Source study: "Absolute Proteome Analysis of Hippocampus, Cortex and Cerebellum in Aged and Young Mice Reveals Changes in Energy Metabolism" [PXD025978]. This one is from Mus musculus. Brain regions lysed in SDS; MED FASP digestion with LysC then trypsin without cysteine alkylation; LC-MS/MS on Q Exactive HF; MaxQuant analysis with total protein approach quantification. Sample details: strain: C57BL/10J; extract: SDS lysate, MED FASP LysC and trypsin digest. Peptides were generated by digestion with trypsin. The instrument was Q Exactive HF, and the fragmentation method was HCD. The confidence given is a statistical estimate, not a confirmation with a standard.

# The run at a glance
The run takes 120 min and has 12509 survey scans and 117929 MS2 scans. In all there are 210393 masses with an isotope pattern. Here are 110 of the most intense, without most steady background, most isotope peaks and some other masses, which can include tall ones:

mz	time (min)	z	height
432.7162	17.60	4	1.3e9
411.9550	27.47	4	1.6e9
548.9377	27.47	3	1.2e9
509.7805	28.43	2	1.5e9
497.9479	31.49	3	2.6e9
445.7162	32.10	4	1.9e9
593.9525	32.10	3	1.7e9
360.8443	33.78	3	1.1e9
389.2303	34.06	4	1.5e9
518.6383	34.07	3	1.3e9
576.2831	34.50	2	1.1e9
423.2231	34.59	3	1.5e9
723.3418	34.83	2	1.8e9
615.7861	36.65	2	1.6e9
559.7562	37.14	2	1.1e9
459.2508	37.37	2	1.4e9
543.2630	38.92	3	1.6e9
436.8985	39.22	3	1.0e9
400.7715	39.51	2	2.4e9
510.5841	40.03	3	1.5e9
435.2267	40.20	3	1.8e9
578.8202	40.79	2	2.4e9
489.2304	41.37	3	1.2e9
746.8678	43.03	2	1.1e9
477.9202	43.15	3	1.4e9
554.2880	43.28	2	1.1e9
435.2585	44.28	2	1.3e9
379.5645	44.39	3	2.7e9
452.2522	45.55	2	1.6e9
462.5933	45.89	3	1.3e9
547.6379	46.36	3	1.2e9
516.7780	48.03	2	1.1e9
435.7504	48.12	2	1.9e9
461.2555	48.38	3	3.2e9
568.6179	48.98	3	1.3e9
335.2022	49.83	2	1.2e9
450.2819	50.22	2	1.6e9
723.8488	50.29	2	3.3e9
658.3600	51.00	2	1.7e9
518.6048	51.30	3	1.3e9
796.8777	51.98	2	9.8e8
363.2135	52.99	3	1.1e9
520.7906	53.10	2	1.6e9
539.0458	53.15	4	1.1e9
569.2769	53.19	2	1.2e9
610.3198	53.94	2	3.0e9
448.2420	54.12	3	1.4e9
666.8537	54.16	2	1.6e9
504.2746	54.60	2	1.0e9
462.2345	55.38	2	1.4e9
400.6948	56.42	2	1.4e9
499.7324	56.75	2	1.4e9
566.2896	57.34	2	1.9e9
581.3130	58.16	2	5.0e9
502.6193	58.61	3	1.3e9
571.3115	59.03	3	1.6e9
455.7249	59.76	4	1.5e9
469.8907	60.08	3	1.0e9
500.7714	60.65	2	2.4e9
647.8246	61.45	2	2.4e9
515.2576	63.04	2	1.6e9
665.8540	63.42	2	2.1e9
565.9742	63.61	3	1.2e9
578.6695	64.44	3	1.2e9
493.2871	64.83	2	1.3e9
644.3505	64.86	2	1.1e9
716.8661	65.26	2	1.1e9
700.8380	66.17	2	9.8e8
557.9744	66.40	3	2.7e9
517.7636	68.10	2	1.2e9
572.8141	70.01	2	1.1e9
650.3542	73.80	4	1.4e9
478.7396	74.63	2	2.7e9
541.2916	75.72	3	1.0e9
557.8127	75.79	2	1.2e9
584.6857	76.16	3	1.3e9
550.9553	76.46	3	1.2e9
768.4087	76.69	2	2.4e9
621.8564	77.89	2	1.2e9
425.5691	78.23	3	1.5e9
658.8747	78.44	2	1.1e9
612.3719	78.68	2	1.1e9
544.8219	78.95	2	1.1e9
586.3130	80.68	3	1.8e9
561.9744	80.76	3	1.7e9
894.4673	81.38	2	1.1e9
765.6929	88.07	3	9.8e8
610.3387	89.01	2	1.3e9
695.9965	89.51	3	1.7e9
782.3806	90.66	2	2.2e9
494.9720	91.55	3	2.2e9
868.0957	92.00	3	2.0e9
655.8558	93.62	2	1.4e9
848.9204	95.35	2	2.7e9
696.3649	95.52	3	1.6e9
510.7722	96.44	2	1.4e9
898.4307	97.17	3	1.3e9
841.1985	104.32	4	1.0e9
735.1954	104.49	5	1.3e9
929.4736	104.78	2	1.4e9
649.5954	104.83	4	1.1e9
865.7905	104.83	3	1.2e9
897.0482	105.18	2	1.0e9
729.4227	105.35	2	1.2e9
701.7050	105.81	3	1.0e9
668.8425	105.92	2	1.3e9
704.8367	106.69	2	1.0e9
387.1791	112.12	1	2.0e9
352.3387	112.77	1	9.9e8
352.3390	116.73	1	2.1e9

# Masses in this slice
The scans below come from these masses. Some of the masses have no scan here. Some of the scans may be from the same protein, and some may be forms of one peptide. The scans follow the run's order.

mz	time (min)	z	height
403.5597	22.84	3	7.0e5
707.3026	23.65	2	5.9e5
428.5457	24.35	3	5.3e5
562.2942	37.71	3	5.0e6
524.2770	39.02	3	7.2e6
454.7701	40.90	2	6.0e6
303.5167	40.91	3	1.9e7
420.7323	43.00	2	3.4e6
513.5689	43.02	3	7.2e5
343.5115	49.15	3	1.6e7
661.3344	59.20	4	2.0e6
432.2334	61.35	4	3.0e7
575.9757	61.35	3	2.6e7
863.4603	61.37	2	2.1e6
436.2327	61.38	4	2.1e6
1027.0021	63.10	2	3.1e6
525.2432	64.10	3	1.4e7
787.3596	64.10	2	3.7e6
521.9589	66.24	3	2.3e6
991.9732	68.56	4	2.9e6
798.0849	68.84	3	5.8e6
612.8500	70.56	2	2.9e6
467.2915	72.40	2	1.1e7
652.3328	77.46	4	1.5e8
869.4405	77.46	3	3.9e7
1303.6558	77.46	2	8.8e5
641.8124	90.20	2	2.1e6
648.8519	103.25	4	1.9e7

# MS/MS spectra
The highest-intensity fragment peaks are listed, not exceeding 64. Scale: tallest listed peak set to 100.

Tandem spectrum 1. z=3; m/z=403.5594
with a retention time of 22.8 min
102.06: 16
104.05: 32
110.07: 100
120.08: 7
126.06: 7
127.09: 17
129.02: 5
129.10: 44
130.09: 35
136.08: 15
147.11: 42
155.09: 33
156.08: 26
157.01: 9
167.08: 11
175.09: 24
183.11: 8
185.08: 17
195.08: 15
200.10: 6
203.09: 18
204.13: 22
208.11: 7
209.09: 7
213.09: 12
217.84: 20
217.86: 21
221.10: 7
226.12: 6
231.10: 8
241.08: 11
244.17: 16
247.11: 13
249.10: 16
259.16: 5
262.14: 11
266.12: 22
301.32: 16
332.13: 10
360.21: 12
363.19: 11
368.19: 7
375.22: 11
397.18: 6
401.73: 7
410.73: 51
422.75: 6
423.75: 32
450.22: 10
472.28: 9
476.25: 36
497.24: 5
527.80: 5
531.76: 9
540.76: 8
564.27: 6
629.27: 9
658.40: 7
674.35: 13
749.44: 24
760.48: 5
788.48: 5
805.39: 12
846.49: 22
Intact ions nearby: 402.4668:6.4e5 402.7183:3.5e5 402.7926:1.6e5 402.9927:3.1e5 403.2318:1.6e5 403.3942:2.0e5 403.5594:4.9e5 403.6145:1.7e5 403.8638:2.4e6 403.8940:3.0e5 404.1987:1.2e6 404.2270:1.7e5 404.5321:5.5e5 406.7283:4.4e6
What each peak is: y1 156.08, y6 749.44, y6^2 375.22, y7 846.49, y7^2 423.75, y8^2 472.28, b2 266.12, b2-NH3 249.10, imm H 110.07
Likeliest peptide: HQPPPIRNLH
Conf.: 0.65
Runners-up: none of these - 0.35
Protein: Dihydropyrimidinase-related protein 1 (Crmp1, P97427), if the peptide is right

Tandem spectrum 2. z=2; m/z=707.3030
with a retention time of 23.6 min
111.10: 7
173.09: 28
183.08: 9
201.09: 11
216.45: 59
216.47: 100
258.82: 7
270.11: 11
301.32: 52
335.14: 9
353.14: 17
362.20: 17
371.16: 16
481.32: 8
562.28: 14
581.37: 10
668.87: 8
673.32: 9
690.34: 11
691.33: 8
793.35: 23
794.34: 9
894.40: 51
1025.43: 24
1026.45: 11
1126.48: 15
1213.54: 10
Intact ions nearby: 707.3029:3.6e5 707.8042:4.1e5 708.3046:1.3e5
What each peak is: y4 362.20, y6 562.28, y7 690.34, y8 793.35, y9 894.40, y10 1025.43, y11 1126.48, b2 201.09, y7-NH3 673.32, b2-H2O 183.08, b3-H2O 270.11, b4-H2O 371.16, a2 173.09
Likeliest peptide: EASTMTCQAESGAK
Conf.: 0.99
Protein: G protein-regulated inducer of neurite outgrowth 3 (Gprin3, Q8BWS5)

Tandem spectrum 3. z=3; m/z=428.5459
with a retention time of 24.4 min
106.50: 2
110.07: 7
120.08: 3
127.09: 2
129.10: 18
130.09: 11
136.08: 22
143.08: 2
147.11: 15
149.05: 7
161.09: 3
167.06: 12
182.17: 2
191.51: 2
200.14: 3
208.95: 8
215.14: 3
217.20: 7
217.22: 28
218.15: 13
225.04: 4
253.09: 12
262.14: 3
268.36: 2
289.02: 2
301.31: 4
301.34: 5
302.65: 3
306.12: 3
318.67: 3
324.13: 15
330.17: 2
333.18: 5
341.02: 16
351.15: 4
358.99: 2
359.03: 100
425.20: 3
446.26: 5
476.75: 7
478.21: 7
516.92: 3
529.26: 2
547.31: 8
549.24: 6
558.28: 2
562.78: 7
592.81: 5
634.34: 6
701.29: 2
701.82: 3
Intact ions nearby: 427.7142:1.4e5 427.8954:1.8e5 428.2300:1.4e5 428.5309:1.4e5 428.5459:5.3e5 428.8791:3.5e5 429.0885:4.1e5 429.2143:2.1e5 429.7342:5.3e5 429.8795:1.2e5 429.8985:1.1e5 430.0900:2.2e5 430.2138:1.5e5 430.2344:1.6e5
What each peak is: y1 147.11, y2 218.15, y3 333.18, y4 446.26, y5 547.31, y6 634.34, b2 253.09, b3 324.13, b5 478.21, b6 549.24, y1-H2O 129.10, y1-NH3 130.09, y2-H2O 200.14, b3-H2O 306.12, int TLD 330.17, imm H 110.07
Likeliest peptide: DHAPGATSTLDAK
Conf.: 0.99
Protein: G protein-regulated inducer of neurite outgrowth 3 (Gprin3, Q8BWS5)

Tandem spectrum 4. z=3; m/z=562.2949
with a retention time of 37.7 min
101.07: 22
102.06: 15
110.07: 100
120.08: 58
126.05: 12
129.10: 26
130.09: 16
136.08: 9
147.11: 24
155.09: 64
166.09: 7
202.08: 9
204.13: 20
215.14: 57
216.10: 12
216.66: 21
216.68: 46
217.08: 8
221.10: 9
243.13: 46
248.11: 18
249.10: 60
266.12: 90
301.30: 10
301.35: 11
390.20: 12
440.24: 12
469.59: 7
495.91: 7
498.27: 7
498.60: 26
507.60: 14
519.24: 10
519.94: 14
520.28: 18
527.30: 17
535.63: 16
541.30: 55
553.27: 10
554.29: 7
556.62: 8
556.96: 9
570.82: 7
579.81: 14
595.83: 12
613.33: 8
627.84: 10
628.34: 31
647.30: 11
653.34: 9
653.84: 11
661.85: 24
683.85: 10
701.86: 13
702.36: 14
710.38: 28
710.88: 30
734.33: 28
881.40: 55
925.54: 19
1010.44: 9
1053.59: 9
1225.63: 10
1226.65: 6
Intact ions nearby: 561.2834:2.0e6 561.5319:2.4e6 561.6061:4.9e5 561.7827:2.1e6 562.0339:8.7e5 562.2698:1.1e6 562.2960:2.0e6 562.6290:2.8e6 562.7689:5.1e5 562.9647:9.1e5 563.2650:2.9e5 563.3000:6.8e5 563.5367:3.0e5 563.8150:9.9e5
What each peak is: y1 166.09, y10^2 613.33, y11^2 661.85, y12^2 710.38, b2 266.12, b9 1053.59, b9^2 527.30, b10^2 595.83, y12-NH3^2 701.86, b2-H2O 248.11, b2-NH3 249.10, b6-NH3 653.34, precursor-NH3^3 556.62, imm Q 101.07, imm H 110.07, imm F 120.08, y12-NH3^2 isotope 702.36, y12^2 isotope 710.88
Likeliest peptide: HQPPPIRNLHQSNF
Conf.: 0.90
Protein: Dihydropyrimidinase-related protein 1 (Crmp1, P97427)

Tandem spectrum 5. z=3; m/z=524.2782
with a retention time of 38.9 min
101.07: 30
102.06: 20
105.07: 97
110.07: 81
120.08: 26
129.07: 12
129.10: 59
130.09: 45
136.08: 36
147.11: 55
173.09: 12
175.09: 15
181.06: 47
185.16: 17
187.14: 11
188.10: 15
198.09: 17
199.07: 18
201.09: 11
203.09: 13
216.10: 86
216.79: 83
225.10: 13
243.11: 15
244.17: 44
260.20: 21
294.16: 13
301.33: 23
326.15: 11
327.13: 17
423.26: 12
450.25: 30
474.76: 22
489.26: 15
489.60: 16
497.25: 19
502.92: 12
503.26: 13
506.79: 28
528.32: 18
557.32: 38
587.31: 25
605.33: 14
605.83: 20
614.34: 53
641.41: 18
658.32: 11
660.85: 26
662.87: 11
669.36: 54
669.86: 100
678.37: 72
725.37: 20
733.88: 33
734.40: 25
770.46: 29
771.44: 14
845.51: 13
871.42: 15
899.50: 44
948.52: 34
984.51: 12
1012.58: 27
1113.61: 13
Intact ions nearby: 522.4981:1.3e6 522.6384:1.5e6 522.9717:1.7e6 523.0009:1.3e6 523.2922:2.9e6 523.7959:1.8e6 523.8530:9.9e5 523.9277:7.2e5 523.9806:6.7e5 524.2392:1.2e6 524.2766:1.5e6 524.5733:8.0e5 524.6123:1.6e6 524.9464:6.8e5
What each peak is: y1 147.11, y2 244.17, y4 528.32, y5 641.41, y7 899.50, y7^2 450.25, y8 1012.58, y8^2 506.79, y9^2 557.32, y10^2 614.34, y11^2 678.37, b2 216.10, y1-H2O 129.10, y1-NH3 130.09, y10-H2O^2 605.33, y10-NH3^2 605.83, y11-H2O^2 669.36, y11-NH3^2 669.86, y12-NH3^2 733.88, b2-H2O 198.09, b2-NH3 199.07, b3-H2O 326.15, b3-NH3 327.13, a2 188.10, int QN 243.11, imm Q 101.07, imm E 102.06
Likeliest peptide: SQQNTLEELRQPK
Conf.: 0.99
Protein: G protein-regulated inducer of neurite outgrowth 3 (Gprin3, Q8BWS5)

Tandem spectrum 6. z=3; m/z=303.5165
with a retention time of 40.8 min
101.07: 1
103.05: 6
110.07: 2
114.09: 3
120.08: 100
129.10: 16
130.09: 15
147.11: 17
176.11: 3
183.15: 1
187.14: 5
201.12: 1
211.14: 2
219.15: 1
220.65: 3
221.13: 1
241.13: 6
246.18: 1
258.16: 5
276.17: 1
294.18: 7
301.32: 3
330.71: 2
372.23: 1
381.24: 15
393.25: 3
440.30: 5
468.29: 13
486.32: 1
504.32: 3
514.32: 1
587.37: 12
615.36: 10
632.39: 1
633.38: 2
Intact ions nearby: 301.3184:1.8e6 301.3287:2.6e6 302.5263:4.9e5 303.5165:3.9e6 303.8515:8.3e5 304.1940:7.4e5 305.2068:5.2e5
What each peak is: y1 147.11, y2 294.18, y4 504.32, y5^2 330.71, y6^2 381.24, b5 615.36, y1-H2O 129.10, y1-NH3 130.09, y2-H2O 276.17, y6-H2O^2 372.23, a2 221.13, a5 587.37, int PL-CO 183.15, int PL 211.14, int TR 258.16, int TRPL 468.29, int RPLF 514.32, imm F 120.08
Likeliest peptide: FTRPLFK
Conf.: 0.99
Protein: Leukotriene A-4 hydrolase (Lta4h, P24527)

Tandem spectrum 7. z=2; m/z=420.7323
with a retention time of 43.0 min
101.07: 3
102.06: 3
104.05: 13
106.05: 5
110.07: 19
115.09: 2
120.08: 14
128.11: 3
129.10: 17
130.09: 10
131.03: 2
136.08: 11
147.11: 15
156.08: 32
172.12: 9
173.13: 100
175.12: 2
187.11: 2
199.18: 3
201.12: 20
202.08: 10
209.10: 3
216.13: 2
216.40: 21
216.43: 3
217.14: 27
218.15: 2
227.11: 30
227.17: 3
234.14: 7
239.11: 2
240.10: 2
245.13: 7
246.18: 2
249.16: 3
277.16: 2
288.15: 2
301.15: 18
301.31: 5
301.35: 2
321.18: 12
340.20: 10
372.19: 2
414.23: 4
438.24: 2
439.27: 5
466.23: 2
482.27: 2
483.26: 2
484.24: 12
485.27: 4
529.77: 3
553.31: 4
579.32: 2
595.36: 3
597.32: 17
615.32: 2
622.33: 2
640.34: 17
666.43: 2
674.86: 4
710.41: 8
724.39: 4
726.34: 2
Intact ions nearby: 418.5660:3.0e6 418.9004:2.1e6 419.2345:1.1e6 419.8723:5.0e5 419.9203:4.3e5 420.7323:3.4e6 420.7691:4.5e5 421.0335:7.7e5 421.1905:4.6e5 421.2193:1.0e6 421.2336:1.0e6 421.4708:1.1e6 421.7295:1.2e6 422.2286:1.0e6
What each peak is: y1 156.08, y2 227.11, y3 340.20, y4 439.27, y5 553.31, y5^2 277.16, y6 640.34, b2 201.12, b3 288.15, y2-H2O 209.10, y6-H2O 622.33, b5-H2O 483.26, b5-NH3 484.24, b6-NH3 597.32, a2 173.13, int SN 202.08, int SNV 301.15, int LSNV 414.23, imm H 110.07
Likeliest peptide: SLSNVIAH
Conf.: 0.99
Protein: Leukotriene A-4 hydrolase (Lta4h, P24527)

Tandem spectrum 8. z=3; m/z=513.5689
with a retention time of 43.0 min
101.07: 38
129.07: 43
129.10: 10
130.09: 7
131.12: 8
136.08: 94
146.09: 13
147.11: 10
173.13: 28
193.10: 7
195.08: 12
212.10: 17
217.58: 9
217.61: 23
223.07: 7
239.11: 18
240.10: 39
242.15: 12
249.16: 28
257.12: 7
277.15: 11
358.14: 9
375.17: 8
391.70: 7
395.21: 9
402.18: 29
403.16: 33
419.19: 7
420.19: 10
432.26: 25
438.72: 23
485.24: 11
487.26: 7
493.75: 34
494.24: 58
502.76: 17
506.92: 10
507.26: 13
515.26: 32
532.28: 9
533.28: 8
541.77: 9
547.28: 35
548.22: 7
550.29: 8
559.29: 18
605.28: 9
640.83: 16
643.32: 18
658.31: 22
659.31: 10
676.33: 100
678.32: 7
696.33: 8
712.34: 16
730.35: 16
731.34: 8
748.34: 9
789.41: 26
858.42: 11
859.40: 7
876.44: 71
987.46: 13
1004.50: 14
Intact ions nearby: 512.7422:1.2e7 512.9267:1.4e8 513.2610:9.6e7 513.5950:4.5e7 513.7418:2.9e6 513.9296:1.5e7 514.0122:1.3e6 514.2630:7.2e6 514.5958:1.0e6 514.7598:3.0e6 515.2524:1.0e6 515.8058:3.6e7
What each peak is: no assignments
Likeliest peptide: no peptide assigned
Seems to contain ions of: QQYLQSIEDREK, charge 3, m/z 512.93; its peaks: y1 147.11, b2 257.12, b3 420.19, y3 432.26, y4 547.28, y5 676.33, y6 789.41, y7 876.44, y8 1004.50

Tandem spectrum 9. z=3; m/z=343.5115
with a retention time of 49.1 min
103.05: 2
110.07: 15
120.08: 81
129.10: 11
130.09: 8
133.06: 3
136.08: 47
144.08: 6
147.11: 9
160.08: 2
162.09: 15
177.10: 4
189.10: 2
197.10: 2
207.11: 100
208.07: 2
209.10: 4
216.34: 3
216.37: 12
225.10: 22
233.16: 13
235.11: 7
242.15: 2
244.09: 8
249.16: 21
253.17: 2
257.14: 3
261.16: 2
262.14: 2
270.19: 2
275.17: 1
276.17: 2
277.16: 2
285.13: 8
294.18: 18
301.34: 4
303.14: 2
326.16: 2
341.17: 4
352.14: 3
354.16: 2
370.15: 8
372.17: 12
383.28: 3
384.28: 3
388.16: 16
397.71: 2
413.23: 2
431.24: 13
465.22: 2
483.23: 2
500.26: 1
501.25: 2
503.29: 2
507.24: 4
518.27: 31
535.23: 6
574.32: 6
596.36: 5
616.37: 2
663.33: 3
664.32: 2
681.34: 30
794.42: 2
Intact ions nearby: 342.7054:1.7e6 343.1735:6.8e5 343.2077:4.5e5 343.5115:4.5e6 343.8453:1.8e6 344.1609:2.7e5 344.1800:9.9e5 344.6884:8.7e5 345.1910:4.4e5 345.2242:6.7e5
What each peak is: y1 147.11, y2 294.18, y3 431.24, y4 518.27, y5 681.34, y5^2 341.17, y6 794.42, y6^2 397.71, b2 235.11, y1-H2O 129.10, y1-NH3 130.09, y2-H2O 276.17, y2-NH3 277.16, y3-H2O 413.23, y4-H2O 500.26, y4-NH3 501.25, y5-H2O 663.33, a2 207.11, int SH-CO 197.10, int SH 225.10, int FL-CO 233.16, int HF-CO 257.14, int FL 261.16, int HF 285.13, int SHF-H2O 354.16, int YSH-H2O 370.15, int SHF 372.17, int YSH 388.16, int YSHF 535.23, imm H 110.07, imm F 120.08, imm Y 136.08
Likeliest peptide: SFLYSHFK
Conf.: 0.99
Protein: Leukotriene A-4 hydrolase (Lta4h, P24527)

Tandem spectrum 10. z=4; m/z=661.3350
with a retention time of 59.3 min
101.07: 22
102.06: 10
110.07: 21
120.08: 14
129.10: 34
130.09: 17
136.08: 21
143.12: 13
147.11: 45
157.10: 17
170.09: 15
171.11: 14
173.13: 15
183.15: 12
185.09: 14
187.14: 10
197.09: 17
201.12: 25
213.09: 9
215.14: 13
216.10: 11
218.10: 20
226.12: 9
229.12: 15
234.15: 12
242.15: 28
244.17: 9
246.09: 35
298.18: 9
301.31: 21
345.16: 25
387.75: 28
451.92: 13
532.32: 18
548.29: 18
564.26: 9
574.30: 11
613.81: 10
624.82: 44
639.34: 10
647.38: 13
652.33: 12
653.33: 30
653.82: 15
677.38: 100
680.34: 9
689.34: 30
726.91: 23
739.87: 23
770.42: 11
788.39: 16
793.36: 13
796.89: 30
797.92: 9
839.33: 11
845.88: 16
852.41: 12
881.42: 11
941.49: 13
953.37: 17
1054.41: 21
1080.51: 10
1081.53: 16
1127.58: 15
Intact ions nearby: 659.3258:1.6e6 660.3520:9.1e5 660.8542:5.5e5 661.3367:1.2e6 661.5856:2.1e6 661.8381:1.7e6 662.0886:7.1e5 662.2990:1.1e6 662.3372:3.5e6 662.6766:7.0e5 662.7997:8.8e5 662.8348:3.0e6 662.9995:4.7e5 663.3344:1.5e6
What each peak is: y1 147.11, y2 234.15, y7^2 387.75, y10^2 574.30, y11^2 624.82, y12^2 689.34, y13^2 739.87, y14^2 796.89, b2 185.09, b3 298.18, b6 647.38, y1-H2O 129.10, y1-NH3 130.09, y12-H2O^2 680.34, y14-NH3^2 788.39, y15-NH3^2 852.41, a2 157.10, imm Q 101.07, imm E 102.06, imm H 110.07
Likeliest peptide: SPLIHVTSSQNTETEEDLRLSASK
Conf.: 0.90
Protein: G protein-regulated inducer of neurite outgrowth 3 (Gprin3, Q8BWS5)

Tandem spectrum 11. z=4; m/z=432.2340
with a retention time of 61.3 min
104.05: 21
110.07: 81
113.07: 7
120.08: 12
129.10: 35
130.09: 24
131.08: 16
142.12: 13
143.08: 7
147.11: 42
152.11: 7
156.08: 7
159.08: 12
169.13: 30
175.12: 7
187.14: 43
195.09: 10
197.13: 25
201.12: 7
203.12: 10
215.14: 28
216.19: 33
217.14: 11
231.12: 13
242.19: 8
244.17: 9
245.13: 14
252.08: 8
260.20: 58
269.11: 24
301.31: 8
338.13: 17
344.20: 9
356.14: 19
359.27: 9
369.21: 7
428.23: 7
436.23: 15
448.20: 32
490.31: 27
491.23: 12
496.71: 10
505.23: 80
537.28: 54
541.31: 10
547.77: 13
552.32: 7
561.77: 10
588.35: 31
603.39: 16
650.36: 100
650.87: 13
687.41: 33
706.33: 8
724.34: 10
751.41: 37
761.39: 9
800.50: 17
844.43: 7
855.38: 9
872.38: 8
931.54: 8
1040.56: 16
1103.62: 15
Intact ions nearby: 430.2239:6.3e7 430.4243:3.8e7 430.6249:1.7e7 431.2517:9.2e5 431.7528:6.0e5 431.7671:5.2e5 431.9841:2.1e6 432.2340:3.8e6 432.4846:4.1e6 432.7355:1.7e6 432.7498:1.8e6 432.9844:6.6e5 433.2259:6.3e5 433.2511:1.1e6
What each peak is: y1 147.11, y2 260.20, y5 588.35, y6 687.41, y7 800.50, y8 931.54, y10 1103.62, b2 159.08, b7 724.34, y1-H2O 129.10, y1-NH3 130.09, y2-H2O 242.19, b7-H2O 706.33, a2 131.08, int SMH-H2O 338.13, int MLV 344.20, int SMH 356.14, int PVTA 369.21, int VGRD 428.23, imm M 104.05, imm H 110.07
Likeliest peptide: ASMHPVTAMLVGRDLK
Conf.: 0.99
Protein: Leukotriene A-4 hydrolase (Lta4h, P24527)

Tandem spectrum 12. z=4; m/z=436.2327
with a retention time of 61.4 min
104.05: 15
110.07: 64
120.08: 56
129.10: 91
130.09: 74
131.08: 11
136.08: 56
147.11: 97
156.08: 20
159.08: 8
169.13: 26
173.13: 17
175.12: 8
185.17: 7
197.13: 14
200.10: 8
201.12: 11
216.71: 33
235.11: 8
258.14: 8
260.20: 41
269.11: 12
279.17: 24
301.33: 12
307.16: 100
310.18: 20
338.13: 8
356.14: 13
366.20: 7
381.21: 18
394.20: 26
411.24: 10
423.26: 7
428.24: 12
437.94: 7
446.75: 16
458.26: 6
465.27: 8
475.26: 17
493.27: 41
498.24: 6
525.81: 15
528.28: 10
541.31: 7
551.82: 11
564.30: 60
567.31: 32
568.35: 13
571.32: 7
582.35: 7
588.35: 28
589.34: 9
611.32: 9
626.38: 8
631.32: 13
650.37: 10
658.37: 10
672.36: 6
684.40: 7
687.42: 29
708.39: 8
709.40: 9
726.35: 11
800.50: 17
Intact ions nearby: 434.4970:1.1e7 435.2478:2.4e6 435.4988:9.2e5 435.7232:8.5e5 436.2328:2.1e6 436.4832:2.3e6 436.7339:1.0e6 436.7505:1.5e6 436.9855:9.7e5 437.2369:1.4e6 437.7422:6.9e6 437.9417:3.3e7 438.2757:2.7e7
Compared with scan 11, this peptide measures about 15.99 Da heavier. Recurring here: scan 11's b2, y1, y2, y5, y6 and y7.
What each peak is: y1 147.11, y2 260.20, y5 588.35, y6 687.42, y7 800.50, y12^2 658.37, b2 159.08, y1-H2O 129.10, y1-NH3 130.09, y5-NH3 571.32, y12-CH4SO^2 626.38, a2 131.08, int SMH-H2O 338.13, int SMH 356.14, imm M 104.05, imm H 110.07
Likeliest peptide: ASMHPVTAM(+15.99)LVGRDLK
Conf.: 0.70
Runners-up: ASM(+15.99)HPVTAMLVGRDLK - 0.20
Protein: Leukotriene A-4 hydrolase (Lta4h, P24527)

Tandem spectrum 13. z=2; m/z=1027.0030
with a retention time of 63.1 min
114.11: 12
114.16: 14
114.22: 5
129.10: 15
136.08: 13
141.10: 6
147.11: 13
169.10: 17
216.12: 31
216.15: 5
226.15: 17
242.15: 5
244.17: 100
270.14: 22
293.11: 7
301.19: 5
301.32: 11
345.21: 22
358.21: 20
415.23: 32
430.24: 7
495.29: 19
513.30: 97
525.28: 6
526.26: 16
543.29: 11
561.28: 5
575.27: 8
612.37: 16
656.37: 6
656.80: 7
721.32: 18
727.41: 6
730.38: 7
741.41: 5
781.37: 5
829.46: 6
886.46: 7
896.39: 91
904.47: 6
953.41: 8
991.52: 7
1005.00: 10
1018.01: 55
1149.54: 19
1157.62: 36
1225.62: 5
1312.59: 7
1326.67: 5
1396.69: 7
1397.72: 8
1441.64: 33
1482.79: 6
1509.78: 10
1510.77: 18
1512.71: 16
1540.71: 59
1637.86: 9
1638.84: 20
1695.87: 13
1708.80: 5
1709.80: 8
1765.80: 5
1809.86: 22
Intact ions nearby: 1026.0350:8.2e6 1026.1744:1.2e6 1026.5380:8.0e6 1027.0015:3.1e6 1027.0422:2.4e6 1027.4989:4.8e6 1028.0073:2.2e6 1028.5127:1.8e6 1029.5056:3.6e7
What each peak is: y1 147.11, y2 244.17, y3 345.21, y5 513.30, y6 612.37, y7 741.41, y8 904.47, y11 1157.62, b4 430.24, b7 781.37, b8 896.39, b9 953.41, b11 1149.54, b11^2 575.27, b12 1312.59, b12^2 656.80, b13 1441.64, b13^2 721.32, b14 1540.71, b16 1708.80, b17 1809.86, y1-H2O 129.10, y2-H2O 226.15, y5-H2O 495.29, y8-H2O 886.46, b2-H2O 169.10, a14 1512.71, int PAT 270.14, int YE 293.11, imm Y 136.08, b16 isotope 1709.80
Likeliest peptide: SVSRGMYDGPVYEVPATPK
Conf.: 0.99
Protein: Dihydropyrimidinase-related protein 1 (Crmp1, P97427)

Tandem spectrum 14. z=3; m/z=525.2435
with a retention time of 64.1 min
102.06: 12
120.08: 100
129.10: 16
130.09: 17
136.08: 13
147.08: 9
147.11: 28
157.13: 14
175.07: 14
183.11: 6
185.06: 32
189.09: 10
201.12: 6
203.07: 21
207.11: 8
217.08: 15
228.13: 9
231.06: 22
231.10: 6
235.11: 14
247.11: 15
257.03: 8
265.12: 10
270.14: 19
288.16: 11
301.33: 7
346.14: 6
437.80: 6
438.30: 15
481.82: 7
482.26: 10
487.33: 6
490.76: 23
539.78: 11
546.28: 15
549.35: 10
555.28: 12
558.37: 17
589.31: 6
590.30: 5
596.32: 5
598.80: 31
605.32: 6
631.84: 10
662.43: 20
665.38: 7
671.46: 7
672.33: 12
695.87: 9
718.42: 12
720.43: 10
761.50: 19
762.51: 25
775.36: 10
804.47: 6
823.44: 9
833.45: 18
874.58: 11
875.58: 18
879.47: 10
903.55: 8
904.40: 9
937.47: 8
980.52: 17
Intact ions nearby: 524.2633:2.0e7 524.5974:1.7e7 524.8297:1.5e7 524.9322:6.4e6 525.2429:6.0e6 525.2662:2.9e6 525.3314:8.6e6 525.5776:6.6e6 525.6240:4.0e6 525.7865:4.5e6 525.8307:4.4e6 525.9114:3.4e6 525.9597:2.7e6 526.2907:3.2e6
What each peak is: y1 147.11, y6 718.42, y7 833.45, y8 980.52, y8^2 490.76, y9^2 555.28, y10^2 598.80, y11^2 672.33, b2 231.06, y1-H2O 129.10, y1-NH3 130.09, y9-H2O^2 546.28, a2 203.07, imm E 102.06, imm F 120.08
Likeliest peptide: DDFSEFDNLRTSK
Conf.: 0.99
Protein: Epsin-2 (Epn2, Q8CHU3)
Probably co-isolated: RPTSFADELAARIK, charge 3, m/z 525.62; its peaks: y4 487.33, y5 558.37, b5 589.31, y6 671.46

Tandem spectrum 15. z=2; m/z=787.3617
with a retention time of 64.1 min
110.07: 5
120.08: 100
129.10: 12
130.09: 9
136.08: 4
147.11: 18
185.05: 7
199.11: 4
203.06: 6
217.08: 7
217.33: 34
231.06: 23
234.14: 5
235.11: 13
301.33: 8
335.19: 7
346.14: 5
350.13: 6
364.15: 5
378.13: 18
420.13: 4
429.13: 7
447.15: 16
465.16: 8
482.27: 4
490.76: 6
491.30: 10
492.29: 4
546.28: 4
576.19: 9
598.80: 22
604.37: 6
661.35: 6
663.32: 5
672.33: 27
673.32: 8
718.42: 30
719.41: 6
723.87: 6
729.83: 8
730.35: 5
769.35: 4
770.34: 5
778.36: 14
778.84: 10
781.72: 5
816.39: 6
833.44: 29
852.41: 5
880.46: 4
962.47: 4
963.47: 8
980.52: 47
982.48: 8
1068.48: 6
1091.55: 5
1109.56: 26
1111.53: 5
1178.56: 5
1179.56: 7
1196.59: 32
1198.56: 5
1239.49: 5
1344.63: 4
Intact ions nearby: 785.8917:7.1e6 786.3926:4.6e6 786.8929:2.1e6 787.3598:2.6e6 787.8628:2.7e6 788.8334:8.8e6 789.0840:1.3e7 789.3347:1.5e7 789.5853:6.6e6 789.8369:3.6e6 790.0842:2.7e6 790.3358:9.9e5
Same neutral mass as scan 14, in a different charge state and at about the same time. The peaks in common include that scan's b2, y1, y6, y7, y8, y8^2, y10^2 and y11^2.
What each peak is: y1 147.11, y2 234.14, y3 335.19, y4 491.30, y6 718.42, y7 833.44, y8 980.52, y8^2 490.76, y9 1109.56, y10 1196.59, y10^2 598.80, y11^2 672.33, y12^2 729.83, b2 231.06, b3 378.13, b4 465.16, y1-H2O 129.10, y1-NH3 130.09, y9-H2O 1091.55, y9-H2O^2 546.28, y10-H2O 1178.56, y10-NH3 1179.56, y11-H2O^2 663.32, b4-H2O 447.15, b5-H2O 576.19, a2 203.06, a3 350.13, precursor-H2O^2 778.36, precursor-NH3^2 778.84, int SE 217.08, int FS 235.11, imm F 120.08
Likeliest peptide: DDFSEFDNLRTSK
Conf.: 0.99
Protein: Epsin-2 (Epn2, Q8CHU3)

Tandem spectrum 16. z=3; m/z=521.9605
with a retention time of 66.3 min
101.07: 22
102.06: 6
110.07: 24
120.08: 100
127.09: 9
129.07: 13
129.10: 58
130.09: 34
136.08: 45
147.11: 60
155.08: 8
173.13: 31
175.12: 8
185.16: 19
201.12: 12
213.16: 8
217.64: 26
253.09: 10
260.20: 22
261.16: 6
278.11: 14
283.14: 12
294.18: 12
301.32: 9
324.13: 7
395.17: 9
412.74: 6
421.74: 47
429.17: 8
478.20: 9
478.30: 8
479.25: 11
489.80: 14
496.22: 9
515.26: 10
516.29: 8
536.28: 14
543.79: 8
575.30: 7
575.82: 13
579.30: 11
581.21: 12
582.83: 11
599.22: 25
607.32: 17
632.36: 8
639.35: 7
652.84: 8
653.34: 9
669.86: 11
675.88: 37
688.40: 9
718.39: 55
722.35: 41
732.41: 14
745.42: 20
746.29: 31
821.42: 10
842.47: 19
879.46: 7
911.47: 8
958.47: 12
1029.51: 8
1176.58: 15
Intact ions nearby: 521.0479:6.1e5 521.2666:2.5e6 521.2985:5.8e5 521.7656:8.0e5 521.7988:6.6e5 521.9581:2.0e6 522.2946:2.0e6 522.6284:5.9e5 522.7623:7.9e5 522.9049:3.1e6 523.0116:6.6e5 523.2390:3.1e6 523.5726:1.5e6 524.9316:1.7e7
What each peak is: y1 147.11, y2 260.20, y4 478.30, y12^2 669.86, y13^2 718.39, b10^2 543.79, b11^2 579.30, b12^2 652.84, y1-H2O 129.10, y1-NH3 130.09, y6-H2O 688.40, y10-NH3^2 575.82, precursor-NH3^3 516.29, imm F 120.08, b12^2 isotope 653.34
Likeliest peptide: KPGNFRGTLDAFLK
Conf.: 0.90
Protein: Mitochondrial glutathione transporter SLC25A40 (Slc25a40, Q8BGP6)
Probably co-isolated: HDAATCFVDAGNAFK, charge 3, m/z 522.90; its peaks: b2 253.09, y2 294.18, b3 324.13, b4 395.17, b5 496.22, y5 536.28, b6 599.22, y6 607.32, y7 722.35, b7 746.29, y8 821.42

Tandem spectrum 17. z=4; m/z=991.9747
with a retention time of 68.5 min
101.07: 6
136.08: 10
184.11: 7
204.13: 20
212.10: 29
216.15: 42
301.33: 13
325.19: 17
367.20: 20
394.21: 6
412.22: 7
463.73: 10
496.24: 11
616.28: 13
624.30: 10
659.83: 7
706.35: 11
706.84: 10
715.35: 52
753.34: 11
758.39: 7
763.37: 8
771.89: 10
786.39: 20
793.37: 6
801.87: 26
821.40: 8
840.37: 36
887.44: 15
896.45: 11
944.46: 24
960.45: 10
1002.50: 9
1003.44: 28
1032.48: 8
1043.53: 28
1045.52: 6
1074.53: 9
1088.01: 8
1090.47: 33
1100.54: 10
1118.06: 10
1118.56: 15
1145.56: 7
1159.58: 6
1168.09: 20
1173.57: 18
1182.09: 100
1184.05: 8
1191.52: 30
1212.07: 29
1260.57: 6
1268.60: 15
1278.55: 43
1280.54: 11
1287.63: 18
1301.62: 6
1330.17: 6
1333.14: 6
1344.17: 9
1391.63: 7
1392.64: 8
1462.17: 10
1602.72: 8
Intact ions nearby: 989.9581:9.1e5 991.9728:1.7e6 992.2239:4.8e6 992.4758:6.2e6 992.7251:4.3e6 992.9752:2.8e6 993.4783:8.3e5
What each peak is: y2 204.13, y3 367.20, y4 496.24, y5 624.30, y6 753.34, y7 840.37, y8 1003.44, y9 1090.47, y10 1191.52, y11 1278.55, y12 1391.63, y14 1602.72, y14^2 801.87, y20^2 1088.01, y22^2 1212.07, y23^2 1268.60, b5 616.28, b6 715.35, b7 786.39, b8 887.44, b9 944.46, b10 1043.53, b11 1100.54, b13 1301.62, b15^2 771.89, b19^2 1002.50, b21^2 1074.53, b22^2 1118.06, b23^2 1182.09, b25^2 1287.63, b26^2 1344.17, b26^3 896.45, b9-H2O^2 463.73, b14-H2O^2 706.35, b14-NH3^2 706.84, b15-NH3^2 763.37, b23-NH3^2 1173.57, int PN-CO 184.11, int PN 212.10, int PNL 325.19, int PNLS 412.22, imm Q 101.07, imm Y 136.08, b22^2 isotope 1118.56, y12 isotope 1392.64
Likeliest peptide: ERMAQVATGVGSNQITFGRGSSQPNLSTSYSEQEYGK
Conf.: 0.99
Protein: Epsin-2 (Epn2, Q8CHU3)

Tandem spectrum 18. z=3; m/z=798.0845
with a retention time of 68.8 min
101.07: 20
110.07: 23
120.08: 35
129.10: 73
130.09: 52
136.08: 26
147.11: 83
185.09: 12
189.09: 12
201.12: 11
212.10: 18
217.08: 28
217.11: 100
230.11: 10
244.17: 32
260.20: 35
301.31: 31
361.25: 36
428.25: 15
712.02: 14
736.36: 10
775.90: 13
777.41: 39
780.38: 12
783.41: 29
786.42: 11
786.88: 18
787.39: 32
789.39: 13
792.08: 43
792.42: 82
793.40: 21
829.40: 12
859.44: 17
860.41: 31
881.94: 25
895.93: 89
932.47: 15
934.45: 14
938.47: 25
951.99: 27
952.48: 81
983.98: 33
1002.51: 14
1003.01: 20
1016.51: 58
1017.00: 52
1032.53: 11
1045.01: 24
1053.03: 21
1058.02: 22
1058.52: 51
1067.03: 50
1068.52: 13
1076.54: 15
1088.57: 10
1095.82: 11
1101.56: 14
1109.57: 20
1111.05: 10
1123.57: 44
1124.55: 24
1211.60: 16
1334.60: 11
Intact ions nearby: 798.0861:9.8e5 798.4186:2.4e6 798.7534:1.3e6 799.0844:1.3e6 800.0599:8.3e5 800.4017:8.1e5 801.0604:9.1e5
What each peak is: y1 147.11, y2 260.20, y3 361.25, b14^2 786.88, b15^2 860.41, b16^2 895.93, b17^2 952.48, b18^2 1016.51, b19^2 1067.03, b20^2 1123.57, y1-H2O 129.10, y1-NH3 130.09, b19-H2O^2 1058.02, b19-NH3^2 1058.52, precursor-H2O^3 792.08, precursor-NH3^3 792.42, int SE-CO 189.09, int QT-H2O 212.10, int SE 217.08, int QT 230.11, imm Q 101.07, imm F 120.08
Likeliest peptide: TGSERVAQQCRENIFAIQTLK
Conf.: 0.90
Protein: Epsin-2 (Epn2, Q8CHU3)

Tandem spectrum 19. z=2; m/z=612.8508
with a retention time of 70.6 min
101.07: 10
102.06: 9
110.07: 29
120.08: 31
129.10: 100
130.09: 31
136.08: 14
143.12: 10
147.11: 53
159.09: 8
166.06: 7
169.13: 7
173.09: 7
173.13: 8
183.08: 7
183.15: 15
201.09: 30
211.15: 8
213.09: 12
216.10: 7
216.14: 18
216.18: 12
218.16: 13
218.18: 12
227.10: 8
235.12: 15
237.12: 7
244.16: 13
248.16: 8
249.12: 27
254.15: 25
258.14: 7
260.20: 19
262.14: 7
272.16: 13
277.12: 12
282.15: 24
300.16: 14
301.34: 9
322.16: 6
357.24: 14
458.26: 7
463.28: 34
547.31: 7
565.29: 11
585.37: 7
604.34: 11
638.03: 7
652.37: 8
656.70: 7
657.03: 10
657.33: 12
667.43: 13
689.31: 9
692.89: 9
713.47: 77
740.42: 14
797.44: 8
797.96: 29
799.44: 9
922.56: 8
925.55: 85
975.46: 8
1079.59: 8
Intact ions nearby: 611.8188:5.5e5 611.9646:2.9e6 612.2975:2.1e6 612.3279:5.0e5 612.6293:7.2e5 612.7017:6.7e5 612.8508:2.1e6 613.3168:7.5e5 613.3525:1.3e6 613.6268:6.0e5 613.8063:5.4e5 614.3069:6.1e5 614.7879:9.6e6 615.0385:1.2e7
What each peak is: y1 147.11, y2 248.16, y6 713.47, y6^2 357.24, y8 925.55, y8^2 463.28, b2 201.09, b3 300.16, y1-H2O 129.10, y1-NH3 130.09, b2-H2O 183.08, b3-H2O 282.15, a2 173.09, a3 272.16, precursor-NH3^2 604.34
Likeliest peptide: (+42.01)-GTVPDPLRVTK
Conf.: 0.85
Runners-up: none of these - 0.15
Protein: G protein-regulated inducer of neurite outgrowth 3 (Gprin3, Q8BWS5)

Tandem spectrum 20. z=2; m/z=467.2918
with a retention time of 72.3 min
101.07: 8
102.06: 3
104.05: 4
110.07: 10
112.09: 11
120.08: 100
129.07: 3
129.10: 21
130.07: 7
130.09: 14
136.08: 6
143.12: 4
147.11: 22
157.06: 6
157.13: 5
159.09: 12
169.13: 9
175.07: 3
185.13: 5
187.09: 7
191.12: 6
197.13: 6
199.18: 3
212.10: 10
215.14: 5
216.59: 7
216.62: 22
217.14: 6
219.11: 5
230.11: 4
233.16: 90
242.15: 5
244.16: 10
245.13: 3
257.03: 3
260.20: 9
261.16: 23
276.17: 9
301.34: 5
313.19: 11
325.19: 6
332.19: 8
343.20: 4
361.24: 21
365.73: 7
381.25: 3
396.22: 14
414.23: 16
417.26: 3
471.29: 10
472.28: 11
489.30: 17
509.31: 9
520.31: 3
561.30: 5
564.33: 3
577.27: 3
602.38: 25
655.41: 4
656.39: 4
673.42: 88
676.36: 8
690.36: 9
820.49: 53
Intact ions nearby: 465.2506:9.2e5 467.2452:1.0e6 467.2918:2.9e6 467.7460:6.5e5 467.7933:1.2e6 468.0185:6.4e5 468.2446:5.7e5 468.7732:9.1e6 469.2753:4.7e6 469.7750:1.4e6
Relative to scan 18, this peptide measures about 1458.66 Da lighter. The peaks in common include scan 18's y1, y2 and y3.
What each peak is: y1 147.11, y2 260.20, y3 361.24, y4 489.30, y5 602.38, y6 673.42, y7 820.49, b2 261.16, b3 332.19, y1-H2O 129.10, y1-NH3 130.09, y4-H2O 471.29, y4-NH3 472.28, y6-H2O 655.41, y6-NH3 656.39, a2 233.16, int AI-CO 157.13, int AI 185.13, int FA-CO 191.12, int TL-H2O 197.13, int QT-H2O 212.10, int TL 215.14, int FA 219.11, int QT 230.11, int IQ 242.15, int AIQ 313.19, int IQT-H2O 325.19, int IQT 343.20, int AIQT 414.23, imm Q 101.07, imm F 120.08
Likeliest peptide: IFAIQTLK
Conf.: 0.99
Protein: Epsin-2 (Epn2, Q8CHU3)

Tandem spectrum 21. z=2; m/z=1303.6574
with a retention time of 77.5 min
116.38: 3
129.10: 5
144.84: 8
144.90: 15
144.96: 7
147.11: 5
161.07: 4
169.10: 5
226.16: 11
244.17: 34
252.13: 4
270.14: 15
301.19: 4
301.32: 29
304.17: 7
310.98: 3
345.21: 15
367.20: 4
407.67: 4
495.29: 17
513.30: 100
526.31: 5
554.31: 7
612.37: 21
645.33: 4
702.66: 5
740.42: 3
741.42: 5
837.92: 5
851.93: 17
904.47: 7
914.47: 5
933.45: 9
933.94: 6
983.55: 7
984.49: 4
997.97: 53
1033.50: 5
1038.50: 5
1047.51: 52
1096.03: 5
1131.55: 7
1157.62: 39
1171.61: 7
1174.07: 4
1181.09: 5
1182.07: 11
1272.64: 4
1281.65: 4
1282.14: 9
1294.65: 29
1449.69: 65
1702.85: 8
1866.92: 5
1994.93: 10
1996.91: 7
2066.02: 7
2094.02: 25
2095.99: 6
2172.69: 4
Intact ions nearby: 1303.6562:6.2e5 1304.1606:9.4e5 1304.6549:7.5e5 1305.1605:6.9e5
Relative to scan 13, the neutral mass is about 553.31 Da heavier. Shared peaks include that scan's y1, y2, y3, y5, y6, y7, y8 and y11. Shifted by that mass, divided by the ion's charge: scan 13's b4 to 983.55 (b9 here), b8 to 1449.69 (b13 here), b11 to 1702.85 (b16 here), b11^2 to 851.93 (b16^2 here), b12^2 to 933.45 (b17^2 here).
What each peak is: y1 147.11, y2 244.17, y3 345.21, y5 513.30, y6 612.37, y7 741.42, y8 904.47, y11 1157.62, y12 1272.64, y17 1866.92, y17^2 933.94, b3 304.17, b5 554.31, b7 740.42, b9 983.55, b11 1171.61, b13 1449.69, b16 1702.85, b16^2 851.93, b17^2 933.45, b18 1994.93, b18^2 997.97, b19 2094.02, b19^2 1047.51, b20^2 1096.03, b21^2 1131.55, b22^2 1182.07, y1-H2O 129.10, y2-H2O 226.16, y5-H2O 495.29, b19-H2O^2 1038.50, a5 526.31, a19 2066.02, precursor-H2O^2 1294.65, int PA 169.10, int PAT 270.14, int PATP 367.20
Likeliest peptide: VFGLHSVSRGMYDGPVYEVPATPK
Conf.: 0.99
Protein: Dihydropyrimidinase-related protein 1 (Crmp1, P97427)

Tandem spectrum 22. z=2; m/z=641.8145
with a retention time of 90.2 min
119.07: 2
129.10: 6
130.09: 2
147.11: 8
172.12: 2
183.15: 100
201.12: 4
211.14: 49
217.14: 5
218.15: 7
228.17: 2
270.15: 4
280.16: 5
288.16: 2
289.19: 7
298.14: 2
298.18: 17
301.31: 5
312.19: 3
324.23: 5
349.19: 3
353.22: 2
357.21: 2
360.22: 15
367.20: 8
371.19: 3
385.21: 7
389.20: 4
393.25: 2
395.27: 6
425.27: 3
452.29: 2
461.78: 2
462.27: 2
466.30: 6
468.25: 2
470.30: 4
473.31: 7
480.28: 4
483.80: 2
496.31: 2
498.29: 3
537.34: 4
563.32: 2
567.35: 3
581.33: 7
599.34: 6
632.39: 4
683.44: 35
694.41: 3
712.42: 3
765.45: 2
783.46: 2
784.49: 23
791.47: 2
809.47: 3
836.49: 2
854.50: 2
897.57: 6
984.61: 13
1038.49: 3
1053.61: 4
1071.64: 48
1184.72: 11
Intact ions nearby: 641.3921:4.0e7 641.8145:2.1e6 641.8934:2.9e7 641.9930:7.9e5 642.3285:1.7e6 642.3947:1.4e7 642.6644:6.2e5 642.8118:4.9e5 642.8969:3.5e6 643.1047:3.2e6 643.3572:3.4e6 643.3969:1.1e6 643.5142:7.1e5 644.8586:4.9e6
What each peak is: no assignments
Likeliest peptide: unknown

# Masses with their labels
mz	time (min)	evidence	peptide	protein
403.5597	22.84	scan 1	HQPPPIRNLH (uncertain)	Crmp1, if the peptide is right
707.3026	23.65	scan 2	EASTMTCQAESGAK	Gprin3
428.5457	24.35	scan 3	DHAPGATSTLDAK	Gprin3
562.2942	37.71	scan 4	HQPPPIRNLHQSNF	Crmp1
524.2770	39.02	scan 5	SQQNTLEELRQPK	Gprin3
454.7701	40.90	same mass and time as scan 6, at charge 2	FTRPLFK	Lta4h
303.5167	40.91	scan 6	FTRPLFK	Lta4h
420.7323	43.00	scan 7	SLSNVIAH	Lta4h
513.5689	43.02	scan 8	unknown	-
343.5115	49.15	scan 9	SFLYSHFK	Lta4h
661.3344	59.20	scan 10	SPLIHVTSSQNTETEEDLRLSASK	Gprin3
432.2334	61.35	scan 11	ASMHPVTAMLVGRDLK	Lta4h
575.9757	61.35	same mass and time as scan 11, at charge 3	ASMHPVTAMLVGRDLK	Lta4h
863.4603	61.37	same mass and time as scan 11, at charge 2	ASMHPVTAMLVGRDLK	Lta4h
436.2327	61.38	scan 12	ASMHPVTAM(+15.99)LVGRDLK (site uncertain)	Lta4h
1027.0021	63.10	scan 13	SVSRGMYDGPVYEVPATPK	Crmp1
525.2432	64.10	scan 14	DDFSEFDNLRTSK	Epn2
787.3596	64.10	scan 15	DDFSEFDNLRTSK	Epn2
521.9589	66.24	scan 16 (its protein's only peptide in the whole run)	KPGNFRGTLDAFLK	Slc25a40 (rests on one peptide)
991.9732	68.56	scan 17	ERMAQVATGVGSNQITFGRGSSQPNLSTSYSEQEYGK	Epn2
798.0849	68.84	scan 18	TGSERVAQQCRENIFAIQTLK	Epn2
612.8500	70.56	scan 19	(+42.01)-GTVPDPLRVTK	Gprin3
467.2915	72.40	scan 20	IFAIQTLK	Epn2
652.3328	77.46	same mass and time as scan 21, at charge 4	VFGLHSVSRGMYDGPVYEVPATPK	Crmp1
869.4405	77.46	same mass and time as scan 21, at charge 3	VFGLHSVSRGMYDGPVYEVPATPK	Crmp1
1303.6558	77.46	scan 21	VFGLHSVSRGMYDGPVYEVPATPK	Crmp1
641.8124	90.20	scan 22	unknown	-
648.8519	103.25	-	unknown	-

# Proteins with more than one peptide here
- Scans 2, 3, 5, 10 and 19: 5 peptides of G protein-regulated inducer of neurite outgrowth 3 (Gprin3, Q8BWS5). These scans cover residues 2-12, 288-301, 414-437, 537-549 and 577-589 of its 763 residues.
- Scans 4, 13 and 21: 3 peptides of Dihydropyrimidinase-related protein 1 (Crmp1, P97427). These scans cover residues 488-511 and 526-539 of its 572 residues. Scan 1 may belong here too.
- Scans 6, 7, 9, 11 and 12: 4 peptides of Leukotriene A-4 hydrolase (Lta4h, P24527). These scans cover residues 289-296, 427-434, 567-573 and 594-609 of its 611 residues.
- Scans 14, 15, 17, 18 and 20: 4 peptides of Epsin-2 (Epn2, Q8CHU3). These scans cover residues 87-107, 152-188 and 413-425 of its 595 residues.